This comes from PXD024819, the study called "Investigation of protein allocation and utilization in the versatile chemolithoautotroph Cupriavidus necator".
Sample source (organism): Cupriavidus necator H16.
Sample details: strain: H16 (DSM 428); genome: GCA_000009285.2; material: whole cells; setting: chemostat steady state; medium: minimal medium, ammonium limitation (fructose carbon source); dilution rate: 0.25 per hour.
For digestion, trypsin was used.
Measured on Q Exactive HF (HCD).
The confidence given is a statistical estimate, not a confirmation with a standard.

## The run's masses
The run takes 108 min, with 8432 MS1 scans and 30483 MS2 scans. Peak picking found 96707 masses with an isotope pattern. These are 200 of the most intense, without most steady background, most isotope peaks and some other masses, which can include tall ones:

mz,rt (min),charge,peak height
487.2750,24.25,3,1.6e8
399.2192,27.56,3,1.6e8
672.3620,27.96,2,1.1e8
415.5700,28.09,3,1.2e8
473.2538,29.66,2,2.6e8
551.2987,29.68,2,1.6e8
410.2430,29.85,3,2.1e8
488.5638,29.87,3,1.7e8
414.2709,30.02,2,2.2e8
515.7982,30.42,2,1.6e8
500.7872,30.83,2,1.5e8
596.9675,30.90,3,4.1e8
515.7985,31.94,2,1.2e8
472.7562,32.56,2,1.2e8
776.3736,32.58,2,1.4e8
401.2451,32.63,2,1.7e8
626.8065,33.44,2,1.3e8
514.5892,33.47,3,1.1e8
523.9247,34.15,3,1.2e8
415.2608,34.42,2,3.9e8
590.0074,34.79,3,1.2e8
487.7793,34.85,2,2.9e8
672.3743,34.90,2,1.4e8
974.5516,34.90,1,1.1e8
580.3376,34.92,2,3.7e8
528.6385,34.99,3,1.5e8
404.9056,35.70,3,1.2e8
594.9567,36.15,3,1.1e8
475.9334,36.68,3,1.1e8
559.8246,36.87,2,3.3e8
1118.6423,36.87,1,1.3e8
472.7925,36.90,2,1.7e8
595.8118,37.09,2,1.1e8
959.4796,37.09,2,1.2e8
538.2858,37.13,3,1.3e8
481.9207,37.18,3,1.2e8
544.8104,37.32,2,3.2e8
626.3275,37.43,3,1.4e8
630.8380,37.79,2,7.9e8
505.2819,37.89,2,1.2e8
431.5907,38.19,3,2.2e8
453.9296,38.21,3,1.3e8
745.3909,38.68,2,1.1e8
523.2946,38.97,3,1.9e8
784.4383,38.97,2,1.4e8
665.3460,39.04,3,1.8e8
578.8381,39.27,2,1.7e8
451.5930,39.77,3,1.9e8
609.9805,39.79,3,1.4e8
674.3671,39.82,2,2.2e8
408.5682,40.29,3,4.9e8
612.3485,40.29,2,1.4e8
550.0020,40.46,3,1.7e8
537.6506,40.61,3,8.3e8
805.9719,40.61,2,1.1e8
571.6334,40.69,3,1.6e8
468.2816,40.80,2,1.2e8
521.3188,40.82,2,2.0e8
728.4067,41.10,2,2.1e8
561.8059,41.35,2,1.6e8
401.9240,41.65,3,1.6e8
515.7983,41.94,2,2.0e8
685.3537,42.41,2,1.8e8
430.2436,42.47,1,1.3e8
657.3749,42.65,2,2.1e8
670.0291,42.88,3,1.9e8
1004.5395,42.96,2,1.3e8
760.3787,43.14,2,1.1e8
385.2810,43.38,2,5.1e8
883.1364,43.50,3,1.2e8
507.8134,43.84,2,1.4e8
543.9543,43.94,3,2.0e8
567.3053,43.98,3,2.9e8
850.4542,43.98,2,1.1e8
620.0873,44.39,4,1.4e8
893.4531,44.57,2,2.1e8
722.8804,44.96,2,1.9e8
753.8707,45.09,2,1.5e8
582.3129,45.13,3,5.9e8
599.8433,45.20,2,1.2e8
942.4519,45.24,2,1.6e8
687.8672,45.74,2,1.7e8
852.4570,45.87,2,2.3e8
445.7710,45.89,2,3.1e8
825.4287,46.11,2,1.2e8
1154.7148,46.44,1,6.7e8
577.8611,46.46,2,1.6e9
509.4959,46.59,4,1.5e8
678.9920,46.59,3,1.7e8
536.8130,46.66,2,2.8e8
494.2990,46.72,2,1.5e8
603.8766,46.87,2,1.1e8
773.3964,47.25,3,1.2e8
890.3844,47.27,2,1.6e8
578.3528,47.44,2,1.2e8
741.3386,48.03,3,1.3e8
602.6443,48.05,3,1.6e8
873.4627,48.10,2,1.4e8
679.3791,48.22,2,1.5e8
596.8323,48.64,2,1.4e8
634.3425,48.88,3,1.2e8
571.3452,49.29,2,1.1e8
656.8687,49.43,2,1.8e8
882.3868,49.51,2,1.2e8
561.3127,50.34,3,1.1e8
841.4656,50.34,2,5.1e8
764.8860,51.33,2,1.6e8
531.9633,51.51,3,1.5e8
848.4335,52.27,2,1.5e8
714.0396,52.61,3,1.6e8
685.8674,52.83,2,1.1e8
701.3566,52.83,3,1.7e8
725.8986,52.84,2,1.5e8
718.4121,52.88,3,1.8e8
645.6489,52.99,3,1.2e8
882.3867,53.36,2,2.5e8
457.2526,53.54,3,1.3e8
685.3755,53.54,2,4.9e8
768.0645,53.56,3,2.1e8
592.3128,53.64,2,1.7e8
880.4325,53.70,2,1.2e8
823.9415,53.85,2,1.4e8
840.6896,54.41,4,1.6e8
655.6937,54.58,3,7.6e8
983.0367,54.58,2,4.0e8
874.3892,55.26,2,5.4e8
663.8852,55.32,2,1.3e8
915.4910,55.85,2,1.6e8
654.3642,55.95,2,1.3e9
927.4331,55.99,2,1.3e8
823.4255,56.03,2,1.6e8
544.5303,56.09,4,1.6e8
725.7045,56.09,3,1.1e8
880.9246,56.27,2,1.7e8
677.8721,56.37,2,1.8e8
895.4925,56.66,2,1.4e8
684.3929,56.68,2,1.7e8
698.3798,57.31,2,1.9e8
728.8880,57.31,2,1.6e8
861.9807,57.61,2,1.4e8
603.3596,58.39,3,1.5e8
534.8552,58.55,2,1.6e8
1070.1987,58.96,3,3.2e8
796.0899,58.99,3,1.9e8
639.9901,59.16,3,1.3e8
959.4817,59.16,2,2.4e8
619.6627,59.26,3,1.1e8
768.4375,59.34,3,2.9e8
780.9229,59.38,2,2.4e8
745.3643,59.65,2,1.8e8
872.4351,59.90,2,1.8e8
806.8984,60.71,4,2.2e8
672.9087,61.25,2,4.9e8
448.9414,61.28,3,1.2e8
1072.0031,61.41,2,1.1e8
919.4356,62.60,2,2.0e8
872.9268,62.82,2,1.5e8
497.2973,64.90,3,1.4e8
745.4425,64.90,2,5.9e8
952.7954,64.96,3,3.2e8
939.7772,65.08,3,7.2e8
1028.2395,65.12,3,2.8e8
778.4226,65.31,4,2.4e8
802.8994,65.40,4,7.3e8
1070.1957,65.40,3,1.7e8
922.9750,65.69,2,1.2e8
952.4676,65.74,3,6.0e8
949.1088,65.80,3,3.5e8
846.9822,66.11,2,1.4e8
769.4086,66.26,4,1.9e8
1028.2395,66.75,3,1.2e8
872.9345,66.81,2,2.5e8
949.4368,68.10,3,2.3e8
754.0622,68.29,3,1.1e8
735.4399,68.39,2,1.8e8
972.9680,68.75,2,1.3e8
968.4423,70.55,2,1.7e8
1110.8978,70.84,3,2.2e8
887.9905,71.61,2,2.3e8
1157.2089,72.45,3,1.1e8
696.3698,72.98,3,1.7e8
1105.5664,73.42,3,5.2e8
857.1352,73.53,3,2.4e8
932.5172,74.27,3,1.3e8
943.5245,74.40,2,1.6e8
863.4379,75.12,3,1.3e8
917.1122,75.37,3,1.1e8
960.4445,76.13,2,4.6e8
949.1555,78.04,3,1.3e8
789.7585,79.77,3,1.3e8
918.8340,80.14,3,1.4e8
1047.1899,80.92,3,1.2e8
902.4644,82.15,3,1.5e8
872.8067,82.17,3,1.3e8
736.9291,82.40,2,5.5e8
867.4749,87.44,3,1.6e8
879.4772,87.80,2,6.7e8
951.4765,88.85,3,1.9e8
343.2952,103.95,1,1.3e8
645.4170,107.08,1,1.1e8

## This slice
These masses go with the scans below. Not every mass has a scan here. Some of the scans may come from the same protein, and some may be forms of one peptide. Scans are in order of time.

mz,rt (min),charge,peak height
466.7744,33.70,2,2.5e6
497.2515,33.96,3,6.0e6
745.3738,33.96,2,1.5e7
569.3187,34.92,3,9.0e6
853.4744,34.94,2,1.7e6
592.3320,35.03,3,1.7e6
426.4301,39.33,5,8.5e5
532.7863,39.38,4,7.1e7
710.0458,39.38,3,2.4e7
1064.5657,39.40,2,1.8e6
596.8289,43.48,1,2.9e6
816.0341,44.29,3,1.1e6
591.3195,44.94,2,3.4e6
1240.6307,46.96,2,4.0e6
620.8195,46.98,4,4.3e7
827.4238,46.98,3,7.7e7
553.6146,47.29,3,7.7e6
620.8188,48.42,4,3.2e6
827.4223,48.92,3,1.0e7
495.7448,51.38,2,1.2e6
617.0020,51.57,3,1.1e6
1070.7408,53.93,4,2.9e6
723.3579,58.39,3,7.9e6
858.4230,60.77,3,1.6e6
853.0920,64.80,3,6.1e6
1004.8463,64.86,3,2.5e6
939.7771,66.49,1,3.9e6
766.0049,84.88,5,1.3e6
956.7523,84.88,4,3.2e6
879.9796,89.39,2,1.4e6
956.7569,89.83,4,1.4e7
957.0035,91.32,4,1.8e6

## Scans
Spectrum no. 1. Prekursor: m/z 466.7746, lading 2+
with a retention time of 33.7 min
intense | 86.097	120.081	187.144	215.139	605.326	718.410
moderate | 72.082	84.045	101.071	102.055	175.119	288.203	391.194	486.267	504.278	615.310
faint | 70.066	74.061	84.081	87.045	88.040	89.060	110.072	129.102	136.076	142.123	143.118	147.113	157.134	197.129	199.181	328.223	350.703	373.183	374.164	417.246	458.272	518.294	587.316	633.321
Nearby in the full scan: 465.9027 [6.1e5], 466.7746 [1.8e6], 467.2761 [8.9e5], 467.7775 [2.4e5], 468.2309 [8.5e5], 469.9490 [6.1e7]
Ion assignments: a2 at 187.144; Imm-L/I at 86.097; b2 at 215.139; y6 at 718.410; y5 at 605.326; y1 at 175.119; y4 at 504.278; y3 at 391.194; y4-H2O at 486.267; y3-H2O at 373.183; a1 at 74.061; y5-H2O at 587.316; y6-H2O 2+ at 350.703; b3 at 328.223; b2-H2O at 197.129; y3-NH3 at 374.164; Imm-D at 88.040
ID: TIITITDR
Match confidence: 99%
Alternatives: nothing close
From: Small ribosomal subunit protein uS11 (rpsK, Q0K643)

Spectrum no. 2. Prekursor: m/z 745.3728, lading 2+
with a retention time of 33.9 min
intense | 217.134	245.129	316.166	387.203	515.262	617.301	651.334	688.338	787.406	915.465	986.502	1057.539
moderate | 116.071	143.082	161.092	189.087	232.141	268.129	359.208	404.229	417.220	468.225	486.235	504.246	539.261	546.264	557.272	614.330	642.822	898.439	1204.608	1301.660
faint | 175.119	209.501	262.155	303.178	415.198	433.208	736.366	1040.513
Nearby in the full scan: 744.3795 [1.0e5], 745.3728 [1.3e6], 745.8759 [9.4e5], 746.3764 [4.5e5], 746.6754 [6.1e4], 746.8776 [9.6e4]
Ion assignments: y7 at 688.338; y13 2+ at 651.334; y10 at 986.502; y8 at 787.406; y9 at 915.465; y11 at 1057.539; internal PFA at 316.166; internal PF-CO at 217.134; internal PF at 245.129; y6 at 617.301; internal PFAA at 387.203; internal PFAAQ at 515.262; y13 at 1301.660; y4 at 417.220; y12 at 1204.608; internal PFAAQV at 614.330; y5 at 546.264; b3-H2O at 268.129; a2 at 161.092; b5-H2O at 486.235; y13-NH3 2+ at 642.822; internal AA at 143.082; b2 at 189.087; y9-NH3 at 898.439; b6-H2O at 557.272; y2 at 232.141; b5 at 504.246; y3 at 303.178; y1 at 175.119; y11-NH3 at 1040.513; prec-H2O 2+ at 736.366; b4 at 433.208; b4-H2O at 415.198
ID: STPFAAQVAAENAGR
Match confidence: 99%
Alternatives: nothing close
From: Small ribosomal subunit protein uS11 (rpsK, Q0K643)

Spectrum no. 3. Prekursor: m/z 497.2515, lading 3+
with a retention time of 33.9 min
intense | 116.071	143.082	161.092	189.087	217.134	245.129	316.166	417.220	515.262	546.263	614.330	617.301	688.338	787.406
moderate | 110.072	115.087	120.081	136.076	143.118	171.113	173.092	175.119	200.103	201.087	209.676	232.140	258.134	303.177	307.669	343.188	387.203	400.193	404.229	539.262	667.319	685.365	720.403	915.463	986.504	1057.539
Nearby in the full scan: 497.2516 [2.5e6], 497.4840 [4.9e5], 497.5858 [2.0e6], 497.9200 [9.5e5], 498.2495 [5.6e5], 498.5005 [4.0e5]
Same neutral mass as scan 2, in a different charge state and at about the same time. Shared peaks include that scan's y4, y5, y6, y7, y8, y9, y10 and y11.
Ion assignments: y6 at 617.301; y7 at 688.338; internal PFAAQ at 515.262; y4 at 417.220; y5 at 546.263; b2 at 189.087; a2 at 161.092; internal AA at 143.082; y8 at 787.406; internal PFAAQV at 614.330; internal PFA at 316.166; internal PF-CO at 217.134; internal PF at 245.129; internal PFAA at 387.203; y11 at 1057.539; y3 at 303.177; Imm-F at 120.081; y10 at 986.504; y1 at 175.119; y2 at 232.140; y9 at 915.463; internal AA-CO at 115.087; y4-NH3 at 400.193; internal VA-CO at 143.118; internal AE at 201.087; internal AE-CO at 173.092; internal AQ at 200.103; internal VA at 171.113
ID: STPFAAQVAAENAGR
Match confidence: 99%
Alternatives: nothing close
From: Small ribosomal subunit protein uS11 (rpsK, Q0K643)

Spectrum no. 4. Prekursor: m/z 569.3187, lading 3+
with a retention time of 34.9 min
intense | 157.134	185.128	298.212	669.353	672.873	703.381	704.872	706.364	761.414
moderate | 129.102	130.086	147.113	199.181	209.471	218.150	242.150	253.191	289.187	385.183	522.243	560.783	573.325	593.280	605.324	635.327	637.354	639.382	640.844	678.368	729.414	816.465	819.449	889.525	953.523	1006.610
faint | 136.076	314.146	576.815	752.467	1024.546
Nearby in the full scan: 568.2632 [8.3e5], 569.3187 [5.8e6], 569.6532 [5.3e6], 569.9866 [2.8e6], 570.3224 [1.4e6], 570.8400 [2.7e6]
Ion assignments: a2 at 157.134; b2 at 185.128; y16 2+ at 704.872; y15 2+ at 669.353; y7 at 703.381; b3 at 298.212; y16-CH4SO 2+ at 672.873; y17 2+ at 761.414; y7-CH4SO at 639.382; y15-CH4SO 2+ at 637.354; y17-CH4SO 2+ at 729.414; y8 at 816.465; y2 at 218.150; y1 at 147.113; y13 2+ at 605.324; y9 at 953.523; y1-H2O at 129.102; y3 at 289.187; y14 2+ at 640.844; internal IAG at 242.150; y9-CH4SO at 889.525; y13-CH4SO 2+ at 573.325; y1-NH3 at 130.086; y8-CH4SO at 752.467; y12 2+ at 576.815
ID: AIIAGAGGAAHLPGM[Oxidation]IAAK
Match confidence: 99%
Alternatives: nothing close
From: N5-carboxyaminoimidazole ribonucleotide mutase (purE, Q0KE52)

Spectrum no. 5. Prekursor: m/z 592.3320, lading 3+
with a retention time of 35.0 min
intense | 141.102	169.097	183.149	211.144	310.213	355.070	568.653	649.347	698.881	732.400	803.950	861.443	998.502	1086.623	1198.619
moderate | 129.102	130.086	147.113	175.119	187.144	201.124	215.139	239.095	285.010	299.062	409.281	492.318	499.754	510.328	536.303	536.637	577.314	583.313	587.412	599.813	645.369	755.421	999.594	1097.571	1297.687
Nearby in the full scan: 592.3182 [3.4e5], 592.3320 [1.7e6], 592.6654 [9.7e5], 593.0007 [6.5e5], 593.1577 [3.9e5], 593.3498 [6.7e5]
Ion assignments: y15 2+ at 803.950; a2 at 141.102; y9 at 998.502; b2 at 169.097; y16 3+ at 568.653; y13 2+ at 698.881; internal PIV at 310.213; y8 at 861.443; y11 at 1198.619; y7 at 732.400; internal PI at 211.144; internal PI-CO at 183.149; y12 2+ at 649.347; y9 2+ at 499.754; y10 at 1097.571; y12 at 1297.687; y1 at 175.119; internal LT-CO at 187.144; y15 3+ isotope at 536.637; internal PIVV at 409.281; y14 2+ at 755.421; y11 2+ at 599.813; internal VT at 201.124; internal LT at 215.139; y6 at 645.369; internal PIVVT at 510.328; y15 3+ at 536.303
ID: APPIVVTVHESGQLTAR
Match confidence: 99%
Alternatives: nothing close
From: Biopolymer transport protein (exbD2, Q0K7W3)

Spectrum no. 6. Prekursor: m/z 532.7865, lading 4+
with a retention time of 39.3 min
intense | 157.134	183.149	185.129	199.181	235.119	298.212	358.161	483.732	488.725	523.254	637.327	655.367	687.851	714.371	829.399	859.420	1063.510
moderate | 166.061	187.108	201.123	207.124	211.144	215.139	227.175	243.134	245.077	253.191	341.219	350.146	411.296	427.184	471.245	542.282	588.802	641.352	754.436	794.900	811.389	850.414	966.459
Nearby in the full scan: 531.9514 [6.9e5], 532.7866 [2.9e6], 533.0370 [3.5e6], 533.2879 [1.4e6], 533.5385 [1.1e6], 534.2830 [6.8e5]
Ion assignments: y7 at 829.399; y11 2+ at 637.327; b2 at 185.129; internal PH at 235.119; y9 at 1063.510; y8 2+ at 483.732; a2 at 157.134; y6 at 714.371; y12 2+ at 687.851; internal PI-CO at 183.149; b3 at 298.212; b6 at 655.367; internal II-CO at 199.181; y15 2+ at 859.420; internal IED at 358.161; internal PI at 211.144; y14 2+ at 794.900; internal IE-CO at 215.139; internal II at 227.175; internal IE at 243.134; internal IIED at 471.245; y3 at 341.219; b4 at 411.296; y8 at 966.459; y15-H2O 2+ at 850.414; internal PHN[Deamidated] at 350.146; y10 2+ at 588.802; internal PH-CO at 207.124; internal ED at 245.077; b7 at 754.436; internal VT at 201.123
ID: IAIIEDVTPIPHN[Deamidated]GC[Carbamidomethyl]RPPK
Match confidence: 99%
Alternatives: nothing close
From: Small ribosomal subunit protein uS11 (rpsK, Q0K643)

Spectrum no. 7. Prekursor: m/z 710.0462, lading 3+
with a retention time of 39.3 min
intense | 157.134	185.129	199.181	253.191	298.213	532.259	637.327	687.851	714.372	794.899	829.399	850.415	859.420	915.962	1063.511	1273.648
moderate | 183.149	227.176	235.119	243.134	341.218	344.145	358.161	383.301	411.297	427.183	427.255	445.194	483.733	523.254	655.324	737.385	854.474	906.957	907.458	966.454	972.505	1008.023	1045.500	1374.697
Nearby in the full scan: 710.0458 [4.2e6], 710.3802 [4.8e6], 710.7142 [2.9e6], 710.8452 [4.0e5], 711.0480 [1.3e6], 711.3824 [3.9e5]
Same neutral mass as scan 6, in a different charge state and at about the same time. Recurring here: scan 6's y7, y8, y8 2+, y9, y11 2+, y12 2+, y14 2+ and y15 2+.
Ion assignments: b2 at 185.129; y9 at 1063.511; y15 2+ at 859.420; y9 2+ at 532.259; b3 at 298.213; y16 2+ at 915.962; y11 2+ at 637.327; y6 at 714.372; y14 2+ at 794.899; y7 at 829.399; y12 2+ at 687.851; a2 at 157.134; y11 at 1273.648; internal II-CO at 199.181; y15-H2O 2+ at 850.415; y17 2+ at 972.505; y13 2+ at 737.385; internal II at 227.176; y3 at 341.218; internal AIIE at 427.255; y18 2+ at 1008.023; internal IED at 358.161; internal IE at 243.134; internal PH at 235.119; internal EDVT at 445.194; a4 at 383.301; y16-NH3 2+ at 907.458; y12 at 1374.697; y8 at 966.454; y16-H2O 2+ at 906.957; b4 at 411.297; y8 2+ at 483.733; internal EDV at 344.145
ID: IAIIEDVTPIPHN[Deamidated]GC[Carbamidomethyl]RPPK
Match confidence: 99%
Alternatives: nothing close
From: Small ribosomal subunit protein uS11 (rpsK, Q0K643)

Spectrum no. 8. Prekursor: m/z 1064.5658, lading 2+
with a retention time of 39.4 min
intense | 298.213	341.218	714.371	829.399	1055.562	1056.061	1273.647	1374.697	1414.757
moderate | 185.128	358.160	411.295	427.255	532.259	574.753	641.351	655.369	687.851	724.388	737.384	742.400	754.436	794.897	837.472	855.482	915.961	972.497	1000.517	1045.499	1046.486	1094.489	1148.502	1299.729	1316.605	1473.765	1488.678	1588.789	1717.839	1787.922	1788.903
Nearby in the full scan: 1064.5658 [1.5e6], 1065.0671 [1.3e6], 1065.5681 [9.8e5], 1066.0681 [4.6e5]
Same neutral mass as scan 6, at another charge and at about the same time. Shared peaks include that scan's b4, b6, b7, y3, y6, y7, y12 2+ and y14 2+.
Ion assignments: y11 at 1273.647; y6 at 714.371; y7 at 829.399; y12 at 1374.697; prec-NH3 2+ at 1056.061; b3 at 298.213; b13 at 1414.757; prec-H2O 2+ at 1055.562; y3 at 341.218; b6 at 655.369; b12 at 1299.729; b8 at 855.482; y15 at 1717.839; b7 at 754.436; y13 at 1473.765; y9 2+ at 532.259; b2 at 185.128; y14 at 1588.789; b8-H2O at 837.472; internal AIIE at 427.255; y14 2+ at 794.897; y13 2+ at 737.384; y16 2+ at 915.961; y12 2+ at 687.851; b4 at 411.295; b16 at 1787.922; internal IED at 358.160; y9-NH3 at 1046.486; y17 2+ at 972.497
ID: IAIIEDVTPIPHN[Deamidated]GC[Carbamidomethyl]RPPK
Match confidence: 99%
Alternatives: nothing close
From: Small ribosomal subunit protein uS11 (rpsK, Q0K643)

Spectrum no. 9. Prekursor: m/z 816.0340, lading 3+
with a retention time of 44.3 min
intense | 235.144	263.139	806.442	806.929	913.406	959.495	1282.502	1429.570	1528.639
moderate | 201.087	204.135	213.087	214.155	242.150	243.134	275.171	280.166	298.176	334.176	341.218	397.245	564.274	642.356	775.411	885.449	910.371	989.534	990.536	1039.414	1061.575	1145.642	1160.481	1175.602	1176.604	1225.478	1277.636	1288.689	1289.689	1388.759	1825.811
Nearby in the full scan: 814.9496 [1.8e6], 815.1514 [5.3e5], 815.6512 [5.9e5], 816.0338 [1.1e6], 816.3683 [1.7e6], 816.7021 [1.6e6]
Ion assignments: nothing assigned
ID: no peptide assigned

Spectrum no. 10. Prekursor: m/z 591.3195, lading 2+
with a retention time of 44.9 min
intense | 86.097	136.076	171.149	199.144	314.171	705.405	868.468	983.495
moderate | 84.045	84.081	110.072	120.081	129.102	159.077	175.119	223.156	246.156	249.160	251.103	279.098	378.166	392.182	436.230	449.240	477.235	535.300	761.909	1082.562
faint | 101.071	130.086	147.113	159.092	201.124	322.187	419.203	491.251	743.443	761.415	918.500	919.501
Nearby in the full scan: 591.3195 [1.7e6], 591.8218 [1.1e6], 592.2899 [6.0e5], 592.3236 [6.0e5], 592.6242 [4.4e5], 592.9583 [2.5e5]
Ion assignments: a2 at 171.149; y8 at 983.495; Imm-L/I at 86.097; b3 at 314.171; y6 at 705.405; b2 at 199.144; y7 at 868.468; Imm-Y at 136.076; Imm-F at 120.081; y1 at 175.119; a4 at 449.240; internal DY-CO at 251.103; internal DY at 279.098; internal VDY at 378.166; internal DYI at 392.182; b4 at 477.235; y3 at 436.230; y9 at 1082.562; y4 at 535.300; y2 at 322.187; y3-NH3 at 419.203; internal VDYI at 491.251
ID: VVDYIGVNFR
Match confidence: 99%
Alternatives: nothing close
From: Uncharacterized protein (PHG367, Q7WWX5)

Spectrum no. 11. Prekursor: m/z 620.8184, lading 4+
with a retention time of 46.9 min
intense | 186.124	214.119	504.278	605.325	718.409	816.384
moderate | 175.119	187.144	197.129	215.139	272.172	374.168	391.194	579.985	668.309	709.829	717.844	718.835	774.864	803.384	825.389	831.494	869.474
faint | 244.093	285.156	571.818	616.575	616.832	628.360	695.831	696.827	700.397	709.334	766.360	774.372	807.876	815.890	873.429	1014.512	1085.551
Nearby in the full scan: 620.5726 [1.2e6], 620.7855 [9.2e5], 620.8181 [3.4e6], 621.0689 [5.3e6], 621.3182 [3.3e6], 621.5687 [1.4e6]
Compared with scan 1, the neutral mass is about 1547.71 Da heavier. Shared peaks include that scan's y1, y3, y4, y5 and y6.
Ion assignments: y6 at 718.409; y5 at 605.325; a2 at 186.124; b2 at 214.119; b16-H2O 2+ at 816.384; y4 at 504.278; b16 2+ at 825.389; y1 at 175.119; y3 at 391.194; b15 2+ at 774.864; internal TI-CO at 187.144; y7 at 831.494; y3-NH3 at 374.168; b14 2+ at 717.844; internal TI at 215.139; internal TI-H2O at 197.129; b14-NH3 2+ at 709.334; b3 at 285.156; b10 at 1014.512; b11 at 1085.551; y6-H2O at 700.397; internal ADG at 244.093
ID: NVADGIAHVHASFN[Deamidated]NTIITITDR
Match confidence: 80%
Alternatives: NVADGIAHVHASFNN[Deamidated]TIITITDR (prob. 10%)
The site of the modification is ambiguous.
From: Small ribosomal subunit protein uS11 (rpsK, Q0K643)

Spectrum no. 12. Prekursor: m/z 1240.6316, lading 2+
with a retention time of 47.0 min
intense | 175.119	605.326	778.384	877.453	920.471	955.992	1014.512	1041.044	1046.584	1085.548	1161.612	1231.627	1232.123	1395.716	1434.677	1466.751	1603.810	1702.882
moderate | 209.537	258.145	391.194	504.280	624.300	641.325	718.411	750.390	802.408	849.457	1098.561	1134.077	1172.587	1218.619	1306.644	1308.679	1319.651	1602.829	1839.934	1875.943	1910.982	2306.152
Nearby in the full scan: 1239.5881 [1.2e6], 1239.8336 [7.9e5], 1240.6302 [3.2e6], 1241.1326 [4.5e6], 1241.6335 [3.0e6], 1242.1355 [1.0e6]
Against scan 1, the neutral mass is about 1547.71 Da heavier. Shared peaks include scan 1's y1, y3, y4, y5 and y6. Shifted by that mass: that scan's b3 to 1875.943 (b18 here).
Ion assignments: y14 at 1603.810; prec-NH3 2+ at 1232.123; y9 at 1046.584; y19 2+ at 1041.044; b9 at 877.453; y1 at 175.119; b8 at 778.384; b14 at 1434.677; y13 at 1466.751; y12 at 1395.716; y10 at 1161.612; y15 at 1702.882; prec-H2O 2+ at 1231.627; b10 at 1014.512; b11 at 1085.548; y5 at 605.326; y17 2+ at 955.992; y16 2+ at 920.471; y3 at 391.194; y11 at 1308.679; y16 at 1839.934; a8 at 750.390; b22 at 2306.152; y6 at 718.411; y21 2+ at 1134.077; b7 at 641.325; y17 at 1910.982; a9 at 849.457; b13 at 1319.651; y14 2+ at 802.408; b12 at 1172.587; b7-NH3 at 624.300; b18 at 1875.943; y20 2+ at 1098.561; y4 at 504.280
ID: NVADGIAHVHASFN[Deamidated]NTIITITDR
Match confidence: 99%
Alternatives: nothing close
From: Small ribosomal subunit protein uS11 (rpsK, Q0K643)

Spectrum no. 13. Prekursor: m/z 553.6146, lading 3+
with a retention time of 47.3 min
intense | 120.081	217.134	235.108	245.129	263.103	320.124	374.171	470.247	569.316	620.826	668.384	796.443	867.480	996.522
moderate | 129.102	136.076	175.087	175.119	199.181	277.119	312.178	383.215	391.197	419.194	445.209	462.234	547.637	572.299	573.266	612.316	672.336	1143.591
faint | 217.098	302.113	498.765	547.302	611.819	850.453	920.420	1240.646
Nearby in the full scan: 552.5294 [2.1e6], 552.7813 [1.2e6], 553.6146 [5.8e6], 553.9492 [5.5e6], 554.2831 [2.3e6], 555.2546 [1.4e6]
Ion assignments: b3 at 320.124; a2 at 235.108; y11 2+ at 620.826; b2 at 263.103; y9 at 996.522; internal PF-CO at 217.134; y5 at 569.316; y8 at 867.480; y6 at 668.384; internal PF at 245.129; y4 at 470.247; y7 at 796.443; internal PFE at 374.171; Imm-F at 120.081; y10 at 1143.591; internal PFEA at 445.209; y1 at 175.119; a4 at 391.197; internal PFEAQ at 573.266; internal PFEAQV at 672.336; y10 2+ at 572.299; y11-NH3 2+ at 612.316; b4 at 419.194; y3 at 383.215; y2 at 312.178; internal FE at 277.119; y11 at 1240.646; b3-H2O at 302.113; y8-NH3 at 850.453; y9 2+ at 498.765; y11-H2O 2+ at 611.819
ID: DFGVPFEAQVVSAHR
Match confidence: 99%
Alternatives: nothing close
From: N5-carboxyaminoimidazole ribonucleotide mutase (purE, Q0KE52)

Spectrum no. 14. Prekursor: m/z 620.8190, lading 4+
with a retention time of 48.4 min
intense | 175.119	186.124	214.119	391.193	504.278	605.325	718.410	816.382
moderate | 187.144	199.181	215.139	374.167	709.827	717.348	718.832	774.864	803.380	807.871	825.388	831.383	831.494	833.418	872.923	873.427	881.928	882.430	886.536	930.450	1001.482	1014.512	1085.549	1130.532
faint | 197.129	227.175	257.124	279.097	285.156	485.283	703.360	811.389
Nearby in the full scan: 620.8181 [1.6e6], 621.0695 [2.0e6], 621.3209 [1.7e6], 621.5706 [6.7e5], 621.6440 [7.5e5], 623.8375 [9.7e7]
The same neutral mass as scan 12, in a different charge state. A modification may sit on another residue here, which would move the fragments between the two sites. The peaks in common include scan 12's b10, b11, y1, y3, y4, y5 and y6.
Ion assignments: y5 at 605.325; y6 at 718.410; a2 at 186.124; y4 at 504.278; b16-H2O 2+ at 816.382; y3 at 391.193; b2 at 214.119; y1 at 175.119; b16 2+ at 825.388; internal TI-CO at 187.144; y7 at 831.494; b14 2+ at 717.348; b17-H2O 2+ isotope at 873.427; b15 2+ at 774.864; internal TI at 215.139; internal II-CO at 199.181; b17-H2O 2+ at 872.923; b17 2+ isotope at 882.430; b10 at 1014.512; b17 2+ at 881.928; b11 at 1085.549; y3-NH3 at 374.167; b3 at 285.156; internal TI-H2O at 197.129; internal II at 227.175
ID: NVADGIAHVHASFNN[Deamidated]TIITITDR
Match confidence: 75%
Alternatives: NVADGIAHVHASFN[Deamidated]NTIITITDR (prob. 20%)
The site of the modification is ambiguous.
From: Small ribosomal subunit protein uS11 (rpsK, Q0K643)

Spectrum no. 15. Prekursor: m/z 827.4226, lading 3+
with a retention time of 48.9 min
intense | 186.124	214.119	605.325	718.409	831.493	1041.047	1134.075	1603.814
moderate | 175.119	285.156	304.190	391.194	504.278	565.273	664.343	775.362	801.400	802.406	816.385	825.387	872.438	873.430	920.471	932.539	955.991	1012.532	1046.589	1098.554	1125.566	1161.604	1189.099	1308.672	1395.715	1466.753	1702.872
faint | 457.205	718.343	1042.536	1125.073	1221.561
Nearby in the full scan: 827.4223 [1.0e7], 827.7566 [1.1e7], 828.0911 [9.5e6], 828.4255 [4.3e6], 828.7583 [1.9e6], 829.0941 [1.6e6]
The same neutral mass as scan 12, at another charge, but 2 min later. Recurring here: scan 12's y14, y14 2+, y15, y16 2+, y17 2+, y19 2+, y20 2+ and y21 2+.
Ion assignments: a2 at 186.124; y21 2+ at 1134.075; y6 at 718.409; b2 at 214.119; y5 at 605.325; y19 2+ at 1041.047; y7 at 831.493; y14 at 1603.814; y1 at 175.119; y20 2+ at 1098.554; y17 2+ at 955.991; y21-NH3 2+ at 1125.566; y12 at 1395.715; y13 at 1466.753; y9 at 1046.589; y10 at 1161.604; b16-H2O 2+ at 816.385; b3 at 285.156; y16 2+ at 920.471; y3 at 391.194; y14 2+ at 802.406; y8 at 932.539; b16 2+ at 825.387; y15 at 1702.872; y11 at 1308.672; y18 2+ at 1012.532; y4 at 504.278; b5 at 457.205; y21-H2O 2+ at 1125.073
ID: NVADGIAHVHASFN[Deamidated]NTIITITDR
Match confidence: 95%
Alternatives: nothing close
From: Small ribosomal subunit protein uS11 (rpsK, Q0K643)

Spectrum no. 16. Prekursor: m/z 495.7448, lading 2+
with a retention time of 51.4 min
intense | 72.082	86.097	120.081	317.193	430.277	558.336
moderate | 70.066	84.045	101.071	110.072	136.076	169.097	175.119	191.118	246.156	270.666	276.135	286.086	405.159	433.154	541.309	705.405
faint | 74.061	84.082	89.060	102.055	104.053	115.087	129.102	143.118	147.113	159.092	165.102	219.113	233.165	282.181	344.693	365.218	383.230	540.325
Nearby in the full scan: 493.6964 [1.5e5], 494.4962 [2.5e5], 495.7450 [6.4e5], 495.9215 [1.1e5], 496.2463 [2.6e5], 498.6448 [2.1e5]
Ion assignments: Imm-F at 120.081; Imm-L/I at 86.097; y4 at 430.277; y5 at 558.336; y3 at 317.193; y1 at 175.119; internal FQ at 276.135; y5-NH3 at 541.309; y2 at 246.156; y6 at 705.405; Imm-Q at 101.071; b4 at 433.154; b3 at 286.086; internal AF-CO at 191.118; Imm-Q-NH3 at 84.045; a4 at 405.159; y6-NH3 2+ at 344.693; internal AF at 219.113
ID: C[Pyro-carbamidomethyl]AAFQLAAR
Match confidence: 70%
Alternatives: nothing close
From: Uncharacterized protein (PHG367, Q7WWX5), if the peptide is right

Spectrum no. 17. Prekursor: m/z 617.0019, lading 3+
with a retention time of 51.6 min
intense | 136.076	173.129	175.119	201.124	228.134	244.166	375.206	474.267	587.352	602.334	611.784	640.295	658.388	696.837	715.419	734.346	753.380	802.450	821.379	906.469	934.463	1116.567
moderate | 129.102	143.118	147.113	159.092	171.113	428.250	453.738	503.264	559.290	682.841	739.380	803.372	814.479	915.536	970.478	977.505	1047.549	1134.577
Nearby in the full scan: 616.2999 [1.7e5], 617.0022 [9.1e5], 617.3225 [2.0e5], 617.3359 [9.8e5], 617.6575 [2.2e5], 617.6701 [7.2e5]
Ion assignments: b8 at 934.463; y7 at 802.450; b7 at 821.379; y5 at 602.334; y2 at 244.166; internal VQ at 228.134; internal SL-CO at 173.129; a8 at 906.469; Imm-Y at 136.076; b6 at 734.346; y6 at 715.419; b10-H2O at 1116.567; y3 at 375.206; internal SL at 201.124; y8 at 915.536; b7-H2O at 803.372; y4 at 503.264; internal SIVQ at 428.250; b9 at 1047.549; y1-H2O at 129.102; b10 at 1134.577; y1 at 147.113
ID: YLRGEDSLLSIVQMPK
Match confidence: 99%
Alternatives: nothing close
From: N5-carboxyaminoimidazole ribonucleotide mutase (purE, Q0KE52)

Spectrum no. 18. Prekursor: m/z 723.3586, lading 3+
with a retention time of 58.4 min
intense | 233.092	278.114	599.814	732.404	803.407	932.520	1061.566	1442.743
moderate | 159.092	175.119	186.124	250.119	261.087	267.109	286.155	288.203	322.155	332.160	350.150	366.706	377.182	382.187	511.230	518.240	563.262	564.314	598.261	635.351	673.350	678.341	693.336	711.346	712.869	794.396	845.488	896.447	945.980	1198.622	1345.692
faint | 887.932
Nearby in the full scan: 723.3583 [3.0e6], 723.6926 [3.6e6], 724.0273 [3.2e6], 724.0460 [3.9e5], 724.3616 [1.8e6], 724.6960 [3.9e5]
Ion assignments: b2 at 278.114; y6 at 732.404; y13 2+ at 803.407; y9 at 1061.566; y8 at 932.520; y10 2+ at 599.814; y12 at 1442.743; b3 at 377.182; y10 at 1198.622; b2-NH3 at 261.087; y2 at 288.203; y14 2+ at 896.447; internal VW at 286.155; y6 2+ at 366.706; Imm-W at 159.092; y15 2+ at 945.980; a2 at 250.119; internal WY-CO at 322.155; y1 at 175.119; y7 at 845.488; internal PFHE at 511.230; y5 at 635.351; y11 at 1345.692; internal PFH at 382.187; y11 2+ at 673.350; internal HE at 267.109; internal PFHESI at 711.346; y4 at 564.314; internal PFHES at 598.261; y13-H2O 2+ at 794.396; y12-H2O 2+ at 712.869; internal WY at 350.150; b4 at 563.262; y14-NH3 2+ at 887.932
ID: YNVWYPFHESIPAFELR
Match confidence: 99%
Alternatives: nothing close
From: Uncharacterized protein (PHG367, Q7WWX5)

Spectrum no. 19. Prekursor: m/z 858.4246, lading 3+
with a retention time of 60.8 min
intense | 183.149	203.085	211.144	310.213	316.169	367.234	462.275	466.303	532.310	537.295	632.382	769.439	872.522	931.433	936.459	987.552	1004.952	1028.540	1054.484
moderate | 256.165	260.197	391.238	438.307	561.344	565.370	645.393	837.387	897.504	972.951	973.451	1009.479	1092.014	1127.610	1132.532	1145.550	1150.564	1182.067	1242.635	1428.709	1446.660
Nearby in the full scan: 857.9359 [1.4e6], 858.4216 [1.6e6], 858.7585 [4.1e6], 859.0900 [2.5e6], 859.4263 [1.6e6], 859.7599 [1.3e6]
Ion assignments: b2 at 211.144; a2 at 183.149; b4 at 367.234; b5 at 466.303; internal AML at 316.169; y9 at 1028.540; y4 at 462.275; y18 2+ at 1004.952; b3 at 310.213; y17 2+ at 931.433; internal AM at 203.085; y6 at 632.382; y19 2+ at 1054.484; y11 at 1242.635; y2 at 260.197; a5 at 438.307; internal VGV at 256.165; y21 2+ at 1132.532; y3 at 391.238; b6 at 565.370; y18-CH4SO 2+ isotope at 973.451; y10 at 1127.610; b12 at 1145.550; y5 at 561.344; y12 at 1428.709; b14 at 1446.660; y18-CH4SO 2+ at 972.951; b21 2+ at 1092.014; y8 at 897.504; y22 2+ at 1182.067
ID: PLVGVVM[Oxidation]GSSSDWDVMQHAVAMLK
Match confidence: 99%
Alternatives: nothing close
From: N5-carboxyaminoimidazole ribonucleotide mutase (purE, Q0KE52)

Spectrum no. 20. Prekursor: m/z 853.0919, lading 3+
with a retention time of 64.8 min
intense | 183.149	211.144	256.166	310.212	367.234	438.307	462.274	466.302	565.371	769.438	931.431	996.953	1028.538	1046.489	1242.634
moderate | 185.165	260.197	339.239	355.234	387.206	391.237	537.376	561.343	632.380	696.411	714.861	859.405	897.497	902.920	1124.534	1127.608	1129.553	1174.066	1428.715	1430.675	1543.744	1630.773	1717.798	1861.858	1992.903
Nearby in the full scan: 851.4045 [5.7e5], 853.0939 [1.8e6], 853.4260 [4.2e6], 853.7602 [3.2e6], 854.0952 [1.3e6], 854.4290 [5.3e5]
Compared with scan 19, the neutral mass is about 16.00 Da lighter. Recurring here: that scan's y5, y6, y8, y9, y10, y11, y12 and y17 2+. Shifted by that mass, divided by the ion's charge: that scan's b12 to 1129.553, b14 to 1430.675, y18 2+ to 996.953, y19 2+ to 1046.489, y21 2+ to 1124.534.
Ion assignments: b2 at 211.144; a2 at 183.149; b4 at 367.234; b5 at 466.302; y19 2+ at 1046.489; y18 2+ at 996.953; y9 at 1028.538; y17 2+ at 931.431; internal VGV at 256.166; b3 at 310.212; y7 at 769.438; y4 at 462.274; b6 at 565.371; a5 at 438.307; y11 at 1242.634; y6 at 632.380; y8 at 897.497; y10 at 1127.608; y2 at 260.197; y12 at 1428.715; y17 at 1861.858; y5 at 561.343; y21 2+ at 1124.534; y3 at 391.237; b14 at 1430.675; y22 2+ at 1174.066; b12 at 1129.553; y16 2+ at 902.920; y14 at 1630.773; y15 2+ at 859.405; b7 at 696.411; y13 at 1543.744; y15 at 1717.798; a4 at 339.239; y12 2+ at 714.861; internal GVVM at 387.206; internal VGVV at 355.234; a6 at 537.376; y18 at 1992.903
ID: PLVGVVMGSSSDWDVMQHAVAMLK
Match confidence: 99%
Alternatives: nothing close
From: N5-carboxyaminoimidazole ribonucleotide mutase (purE, Q0KE52)

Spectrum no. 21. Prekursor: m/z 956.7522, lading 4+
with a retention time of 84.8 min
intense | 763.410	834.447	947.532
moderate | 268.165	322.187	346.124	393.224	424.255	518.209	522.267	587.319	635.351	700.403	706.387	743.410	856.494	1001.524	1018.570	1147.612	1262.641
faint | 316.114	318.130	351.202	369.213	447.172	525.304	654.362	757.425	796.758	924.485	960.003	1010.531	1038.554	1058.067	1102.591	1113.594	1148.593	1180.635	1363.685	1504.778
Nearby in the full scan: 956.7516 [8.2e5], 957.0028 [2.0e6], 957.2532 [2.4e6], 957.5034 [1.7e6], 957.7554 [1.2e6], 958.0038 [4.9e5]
Ion assignments: y7 at 763.410; y8 at 834.447; y9 at 947.532; y6 at 706.387; y5 at 635.351; y4 at 522.267; y10 at 1018.570; y3 at 393.224; b9 at 856.494; y2 at 322.187; internal PVA at 268.165; y12 at 1262.641; b8 at 743.410; internal TDE at 346.124; internal PVATFA at 587.319; b5 at 424.255; y11 at 1147.612; internal PVAT at 369.213; internal TTDE at 447.172; internal DEA at 316.114; b6 at 525.304; b12 at 1113.594; b7-H2O at 654.362; b26 2+ at 1180.635; y13 at 1363.685; internal TTD at 318.130
ID: GVPVATFAIGEAGAAN[Deamidated]AALHAIATLATTDEALAGALEAFR
Match confidence: 70%
Alternatives: nothing close
From: N5-carboxyaminoimidazole ribonucleotide mutase (purE, Q0KE52), if the peptide is right

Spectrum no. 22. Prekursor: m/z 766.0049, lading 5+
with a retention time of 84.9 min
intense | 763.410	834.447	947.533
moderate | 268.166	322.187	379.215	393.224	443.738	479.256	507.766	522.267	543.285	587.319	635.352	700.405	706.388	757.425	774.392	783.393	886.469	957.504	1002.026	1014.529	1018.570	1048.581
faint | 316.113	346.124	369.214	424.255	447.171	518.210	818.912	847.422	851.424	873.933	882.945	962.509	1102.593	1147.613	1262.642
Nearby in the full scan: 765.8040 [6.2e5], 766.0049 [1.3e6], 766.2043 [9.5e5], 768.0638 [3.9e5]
Ion assignments: y7 at 763.410; y8 at 834.447; y9 at 947.533; internal PVATFA at 587.319; y5 at 635.352; y6 at 706.388; y4 at 522.267; y3 at 393.224; y10 at 1018.570; y2 at 322.187; internal PVA at 268.166; y11 at 1147.613; internal DEA at 316.113; internal TDE at 346.124; y12 at 1262.642; internal TTDE at 447.171; b5 at 424.255; internal PVAT at 369.214
ID: GVPVATFAIGEAGAAN[Deamidated]AALHAIATLATTDEALAGALEAFR at M+2
Match confidence: 85%
Alternatives: GVPVATFAIGEAGAANAALHAIATLATTDEALAGALEAFR at M+3 (prob. 5%)
Either deamidation, or the instrument picked a heavier isotope.
From: N5-carboxyaminoimidazole ribonucleotide mutase (purE, Q0KE52)

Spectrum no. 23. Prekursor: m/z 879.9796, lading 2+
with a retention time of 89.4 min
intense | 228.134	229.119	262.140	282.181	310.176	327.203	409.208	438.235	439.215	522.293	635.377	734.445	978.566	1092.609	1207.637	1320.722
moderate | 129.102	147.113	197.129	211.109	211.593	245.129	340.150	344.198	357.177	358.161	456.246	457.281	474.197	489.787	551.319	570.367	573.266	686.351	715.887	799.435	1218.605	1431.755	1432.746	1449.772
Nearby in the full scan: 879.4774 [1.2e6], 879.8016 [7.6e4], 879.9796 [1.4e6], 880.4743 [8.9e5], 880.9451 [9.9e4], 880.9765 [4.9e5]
Ion assignments: nothing assigned
ID: none found

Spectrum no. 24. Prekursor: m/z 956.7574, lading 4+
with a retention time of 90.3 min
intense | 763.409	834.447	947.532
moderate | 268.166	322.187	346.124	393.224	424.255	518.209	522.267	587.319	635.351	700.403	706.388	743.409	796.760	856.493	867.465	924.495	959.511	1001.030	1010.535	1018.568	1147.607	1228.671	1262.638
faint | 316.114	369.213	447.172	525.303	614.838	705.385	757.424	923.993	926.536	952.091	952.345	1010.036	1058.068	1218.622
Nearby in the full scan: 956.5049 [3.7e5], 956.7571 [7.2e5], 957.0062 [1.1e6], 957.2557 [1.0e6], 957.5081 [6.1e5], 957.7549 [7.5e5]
Ion assignments: y7 at 763.409; y8 at 834.447; y9 at 947.532; y6 at 706.388; y5 at 635.351; y4 at 522.267; y3 at 393.224; y10 at 1018.568; y11 at 1147.607; y2 at 322.187; b9 at 856.493; internal PVA at 268.166; y12 at 1262.638; b8 at 743.409; internal TDE at 346.124; b5 at 424.255; internal PVATFA at 587.319; internal PVAT at 369.213; internal TTDE at 447.172; internal DEA at 316.114; b6 at 525.303
ID: GVPVATFAIGEAGAANAALHAIATLATTDEALAGALEAFR at M+1
Match confidence: 90%
Alternatives: nothing close
From: N5-carboxyaminoimidazole ribonucleotide mutase (purE, Q0KE52)

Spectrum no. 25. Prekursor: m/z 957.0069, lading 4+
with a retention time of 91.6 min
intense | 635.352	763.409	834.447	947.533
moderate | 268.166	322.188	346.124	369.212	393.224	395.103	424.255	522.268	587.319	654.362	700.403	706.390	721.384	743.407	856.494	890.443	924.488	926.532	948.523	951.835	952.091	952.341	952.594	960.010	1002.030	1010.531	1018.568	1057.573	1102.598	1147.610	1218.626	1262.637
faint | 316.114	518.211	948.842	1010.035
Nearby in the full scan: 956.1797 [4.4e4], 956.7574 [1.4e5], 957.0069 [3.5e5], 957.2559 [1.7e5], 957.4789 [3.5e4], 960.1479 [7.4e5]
Ion assignments: y7 at 763.409; y8 at 834.447; y9 at 947.533; y5 at 635.352; y6 at 706.390; y4 at 522.268; y3 at 393.224; y10 at 1018.568; internal PVA at 268.166; b9 at 856.494; y12 at 1262.637; y11 at 1147.610; y2 at 322.188; b22 2+ at 1002.030; internal PVAT at 369.212; b8 at 743.407; b5 at 424.255; internal TDE at 346.124; internal PVATFA at 587.319; b7-H2O at 654.362; internal DEA at 316.114
ID: GVPVATFAIGEAGAANAALHAIATLATTDEALAGALEAFR at M+2
Match confidence: 90%
Alternatives: nothing close
From: N5-carboxyaminoimidazole ribonucleotide mutase (purE, Q0KE52)

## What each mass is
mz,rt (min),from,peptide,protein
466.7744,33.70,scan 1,TIITITDR,rpsK
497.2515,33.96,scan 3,STPFAAQVAAENAGR,rpsK
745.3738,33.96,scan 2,STPFAAQVAAENAGR,rpsK
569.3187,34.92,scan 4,AIIAGAGGAAHLPGM[Oxidation]IAAK,purE
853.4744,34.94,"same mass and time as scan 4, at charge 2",AIIAGAGGAAHLPGM[Oxidation]IAAK,purE
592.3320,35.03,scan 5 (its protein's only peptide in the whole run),APPIVVTVHESGQLTAR,exbD2 (rests on one peptide)
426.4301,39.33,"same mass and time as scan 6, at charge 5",IAIIEDVTPIPHN[Deamidated]GC[Carbamidomethyl]RPPK,rpsK
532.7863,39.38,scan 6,IAIIEDVTPIPHN[Deamidated]GC[Carbamidomethyl]RPPK,rpsK
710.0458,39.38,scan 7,IAIIEDVTPIPHN[Deamidated]GC[Carbamidomethyl]RPPK,rpsK
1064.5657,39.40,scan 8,IAIIEDVTPIPHN[Deamidated]GC[Carbamidomethyl]RPPK,rpsK
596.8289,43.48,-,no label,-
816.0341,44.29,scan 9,no label,-
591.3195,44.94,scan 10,VVDYIGVNFR,PHG367
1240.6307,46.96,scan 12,NVADGIAHVHASFN[Deamidated]NTIITITDR,rpsK
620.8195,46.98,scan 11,NVADGIAHVHASFN[Deamidated]NTIITITDR (site uncertain),rpsK
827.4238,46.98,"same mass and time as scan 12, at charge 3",NVADGIAHVHASFN[Deamidated]NTIITITDR,rpsK
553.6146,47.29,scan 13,DFGVPFEAQVVSAHR,purE
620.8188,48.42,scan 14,NVADGIAHVHASFNN[Deamidated]TIITITDR (site uncertain),rpsK
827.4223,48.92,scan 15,NVADGIAHVHASFN[Deamidated]NTIITITDR,rpsK
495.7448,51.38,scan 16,C[Pyro-carbamidomethyl]AAFQLAAR (uncertain),"PHG367, if the peptide is right"
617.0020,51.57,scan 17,YLRGEDSLLSIVQMPK,purE
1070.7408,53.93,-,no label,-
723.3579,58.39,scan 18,YNVWYPFHESIPAFELR,PHG367
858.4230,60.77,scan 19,PLVGVVM[Oxidation]GSSSDWDVMQHAVAMLK,purE
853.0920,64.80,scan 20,PLVGVVMGSSSDWDVMQHAVAMLK,purE
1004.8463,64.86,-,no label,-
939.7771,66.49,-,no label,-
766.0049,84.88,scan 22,GVPVATFAIGEAGAAN[Deamidated]AALHAIATLATTDEALAGALEAFR at M+2,purE
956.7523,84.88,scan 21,GVPVATFAIGEAGAAN[Deamidated]AALHAIATLATTDEALAGALEAFR (uncertain),"purE, if the peptide is right"
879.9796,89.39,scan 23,no label,-
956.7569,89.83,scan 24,GVPVATFAIGEAGAANAALHAIATLATTDEALAGALEAFR at M+1,purE
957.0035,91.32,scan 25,GVPVATFAIGEAGAANAALHAIATLATTDEALAGALEAFR at M+2,purE

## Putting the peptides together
- Scans 1, 2, 3, 6, 7, 8, 11, 12, 14 and 15: 4 peptides of Small ribosomal subunit protein uS11 (rpsK, Q0K643). These scans cover residues 18-40, 61-75 and 110-128 of its 132 residues.
- Scans 4, 13, 17, 19, 20, 22, 24 and 25: 5 peptides of N5-carboxyaminoimidazole ribonucleotide mutase (purE, Q0KE52). These scans cover residues 7-45, 64-82 and 96-151 of its 165 residues. Scan 21 may belong here too.
- Scans 10 and 18: 2 peptides of Uncharacterized protein (PHG367, Q7WWX5). These scans cover residues 36-45 and 100-116 of its 168 residues. Scan 16 may belong here too.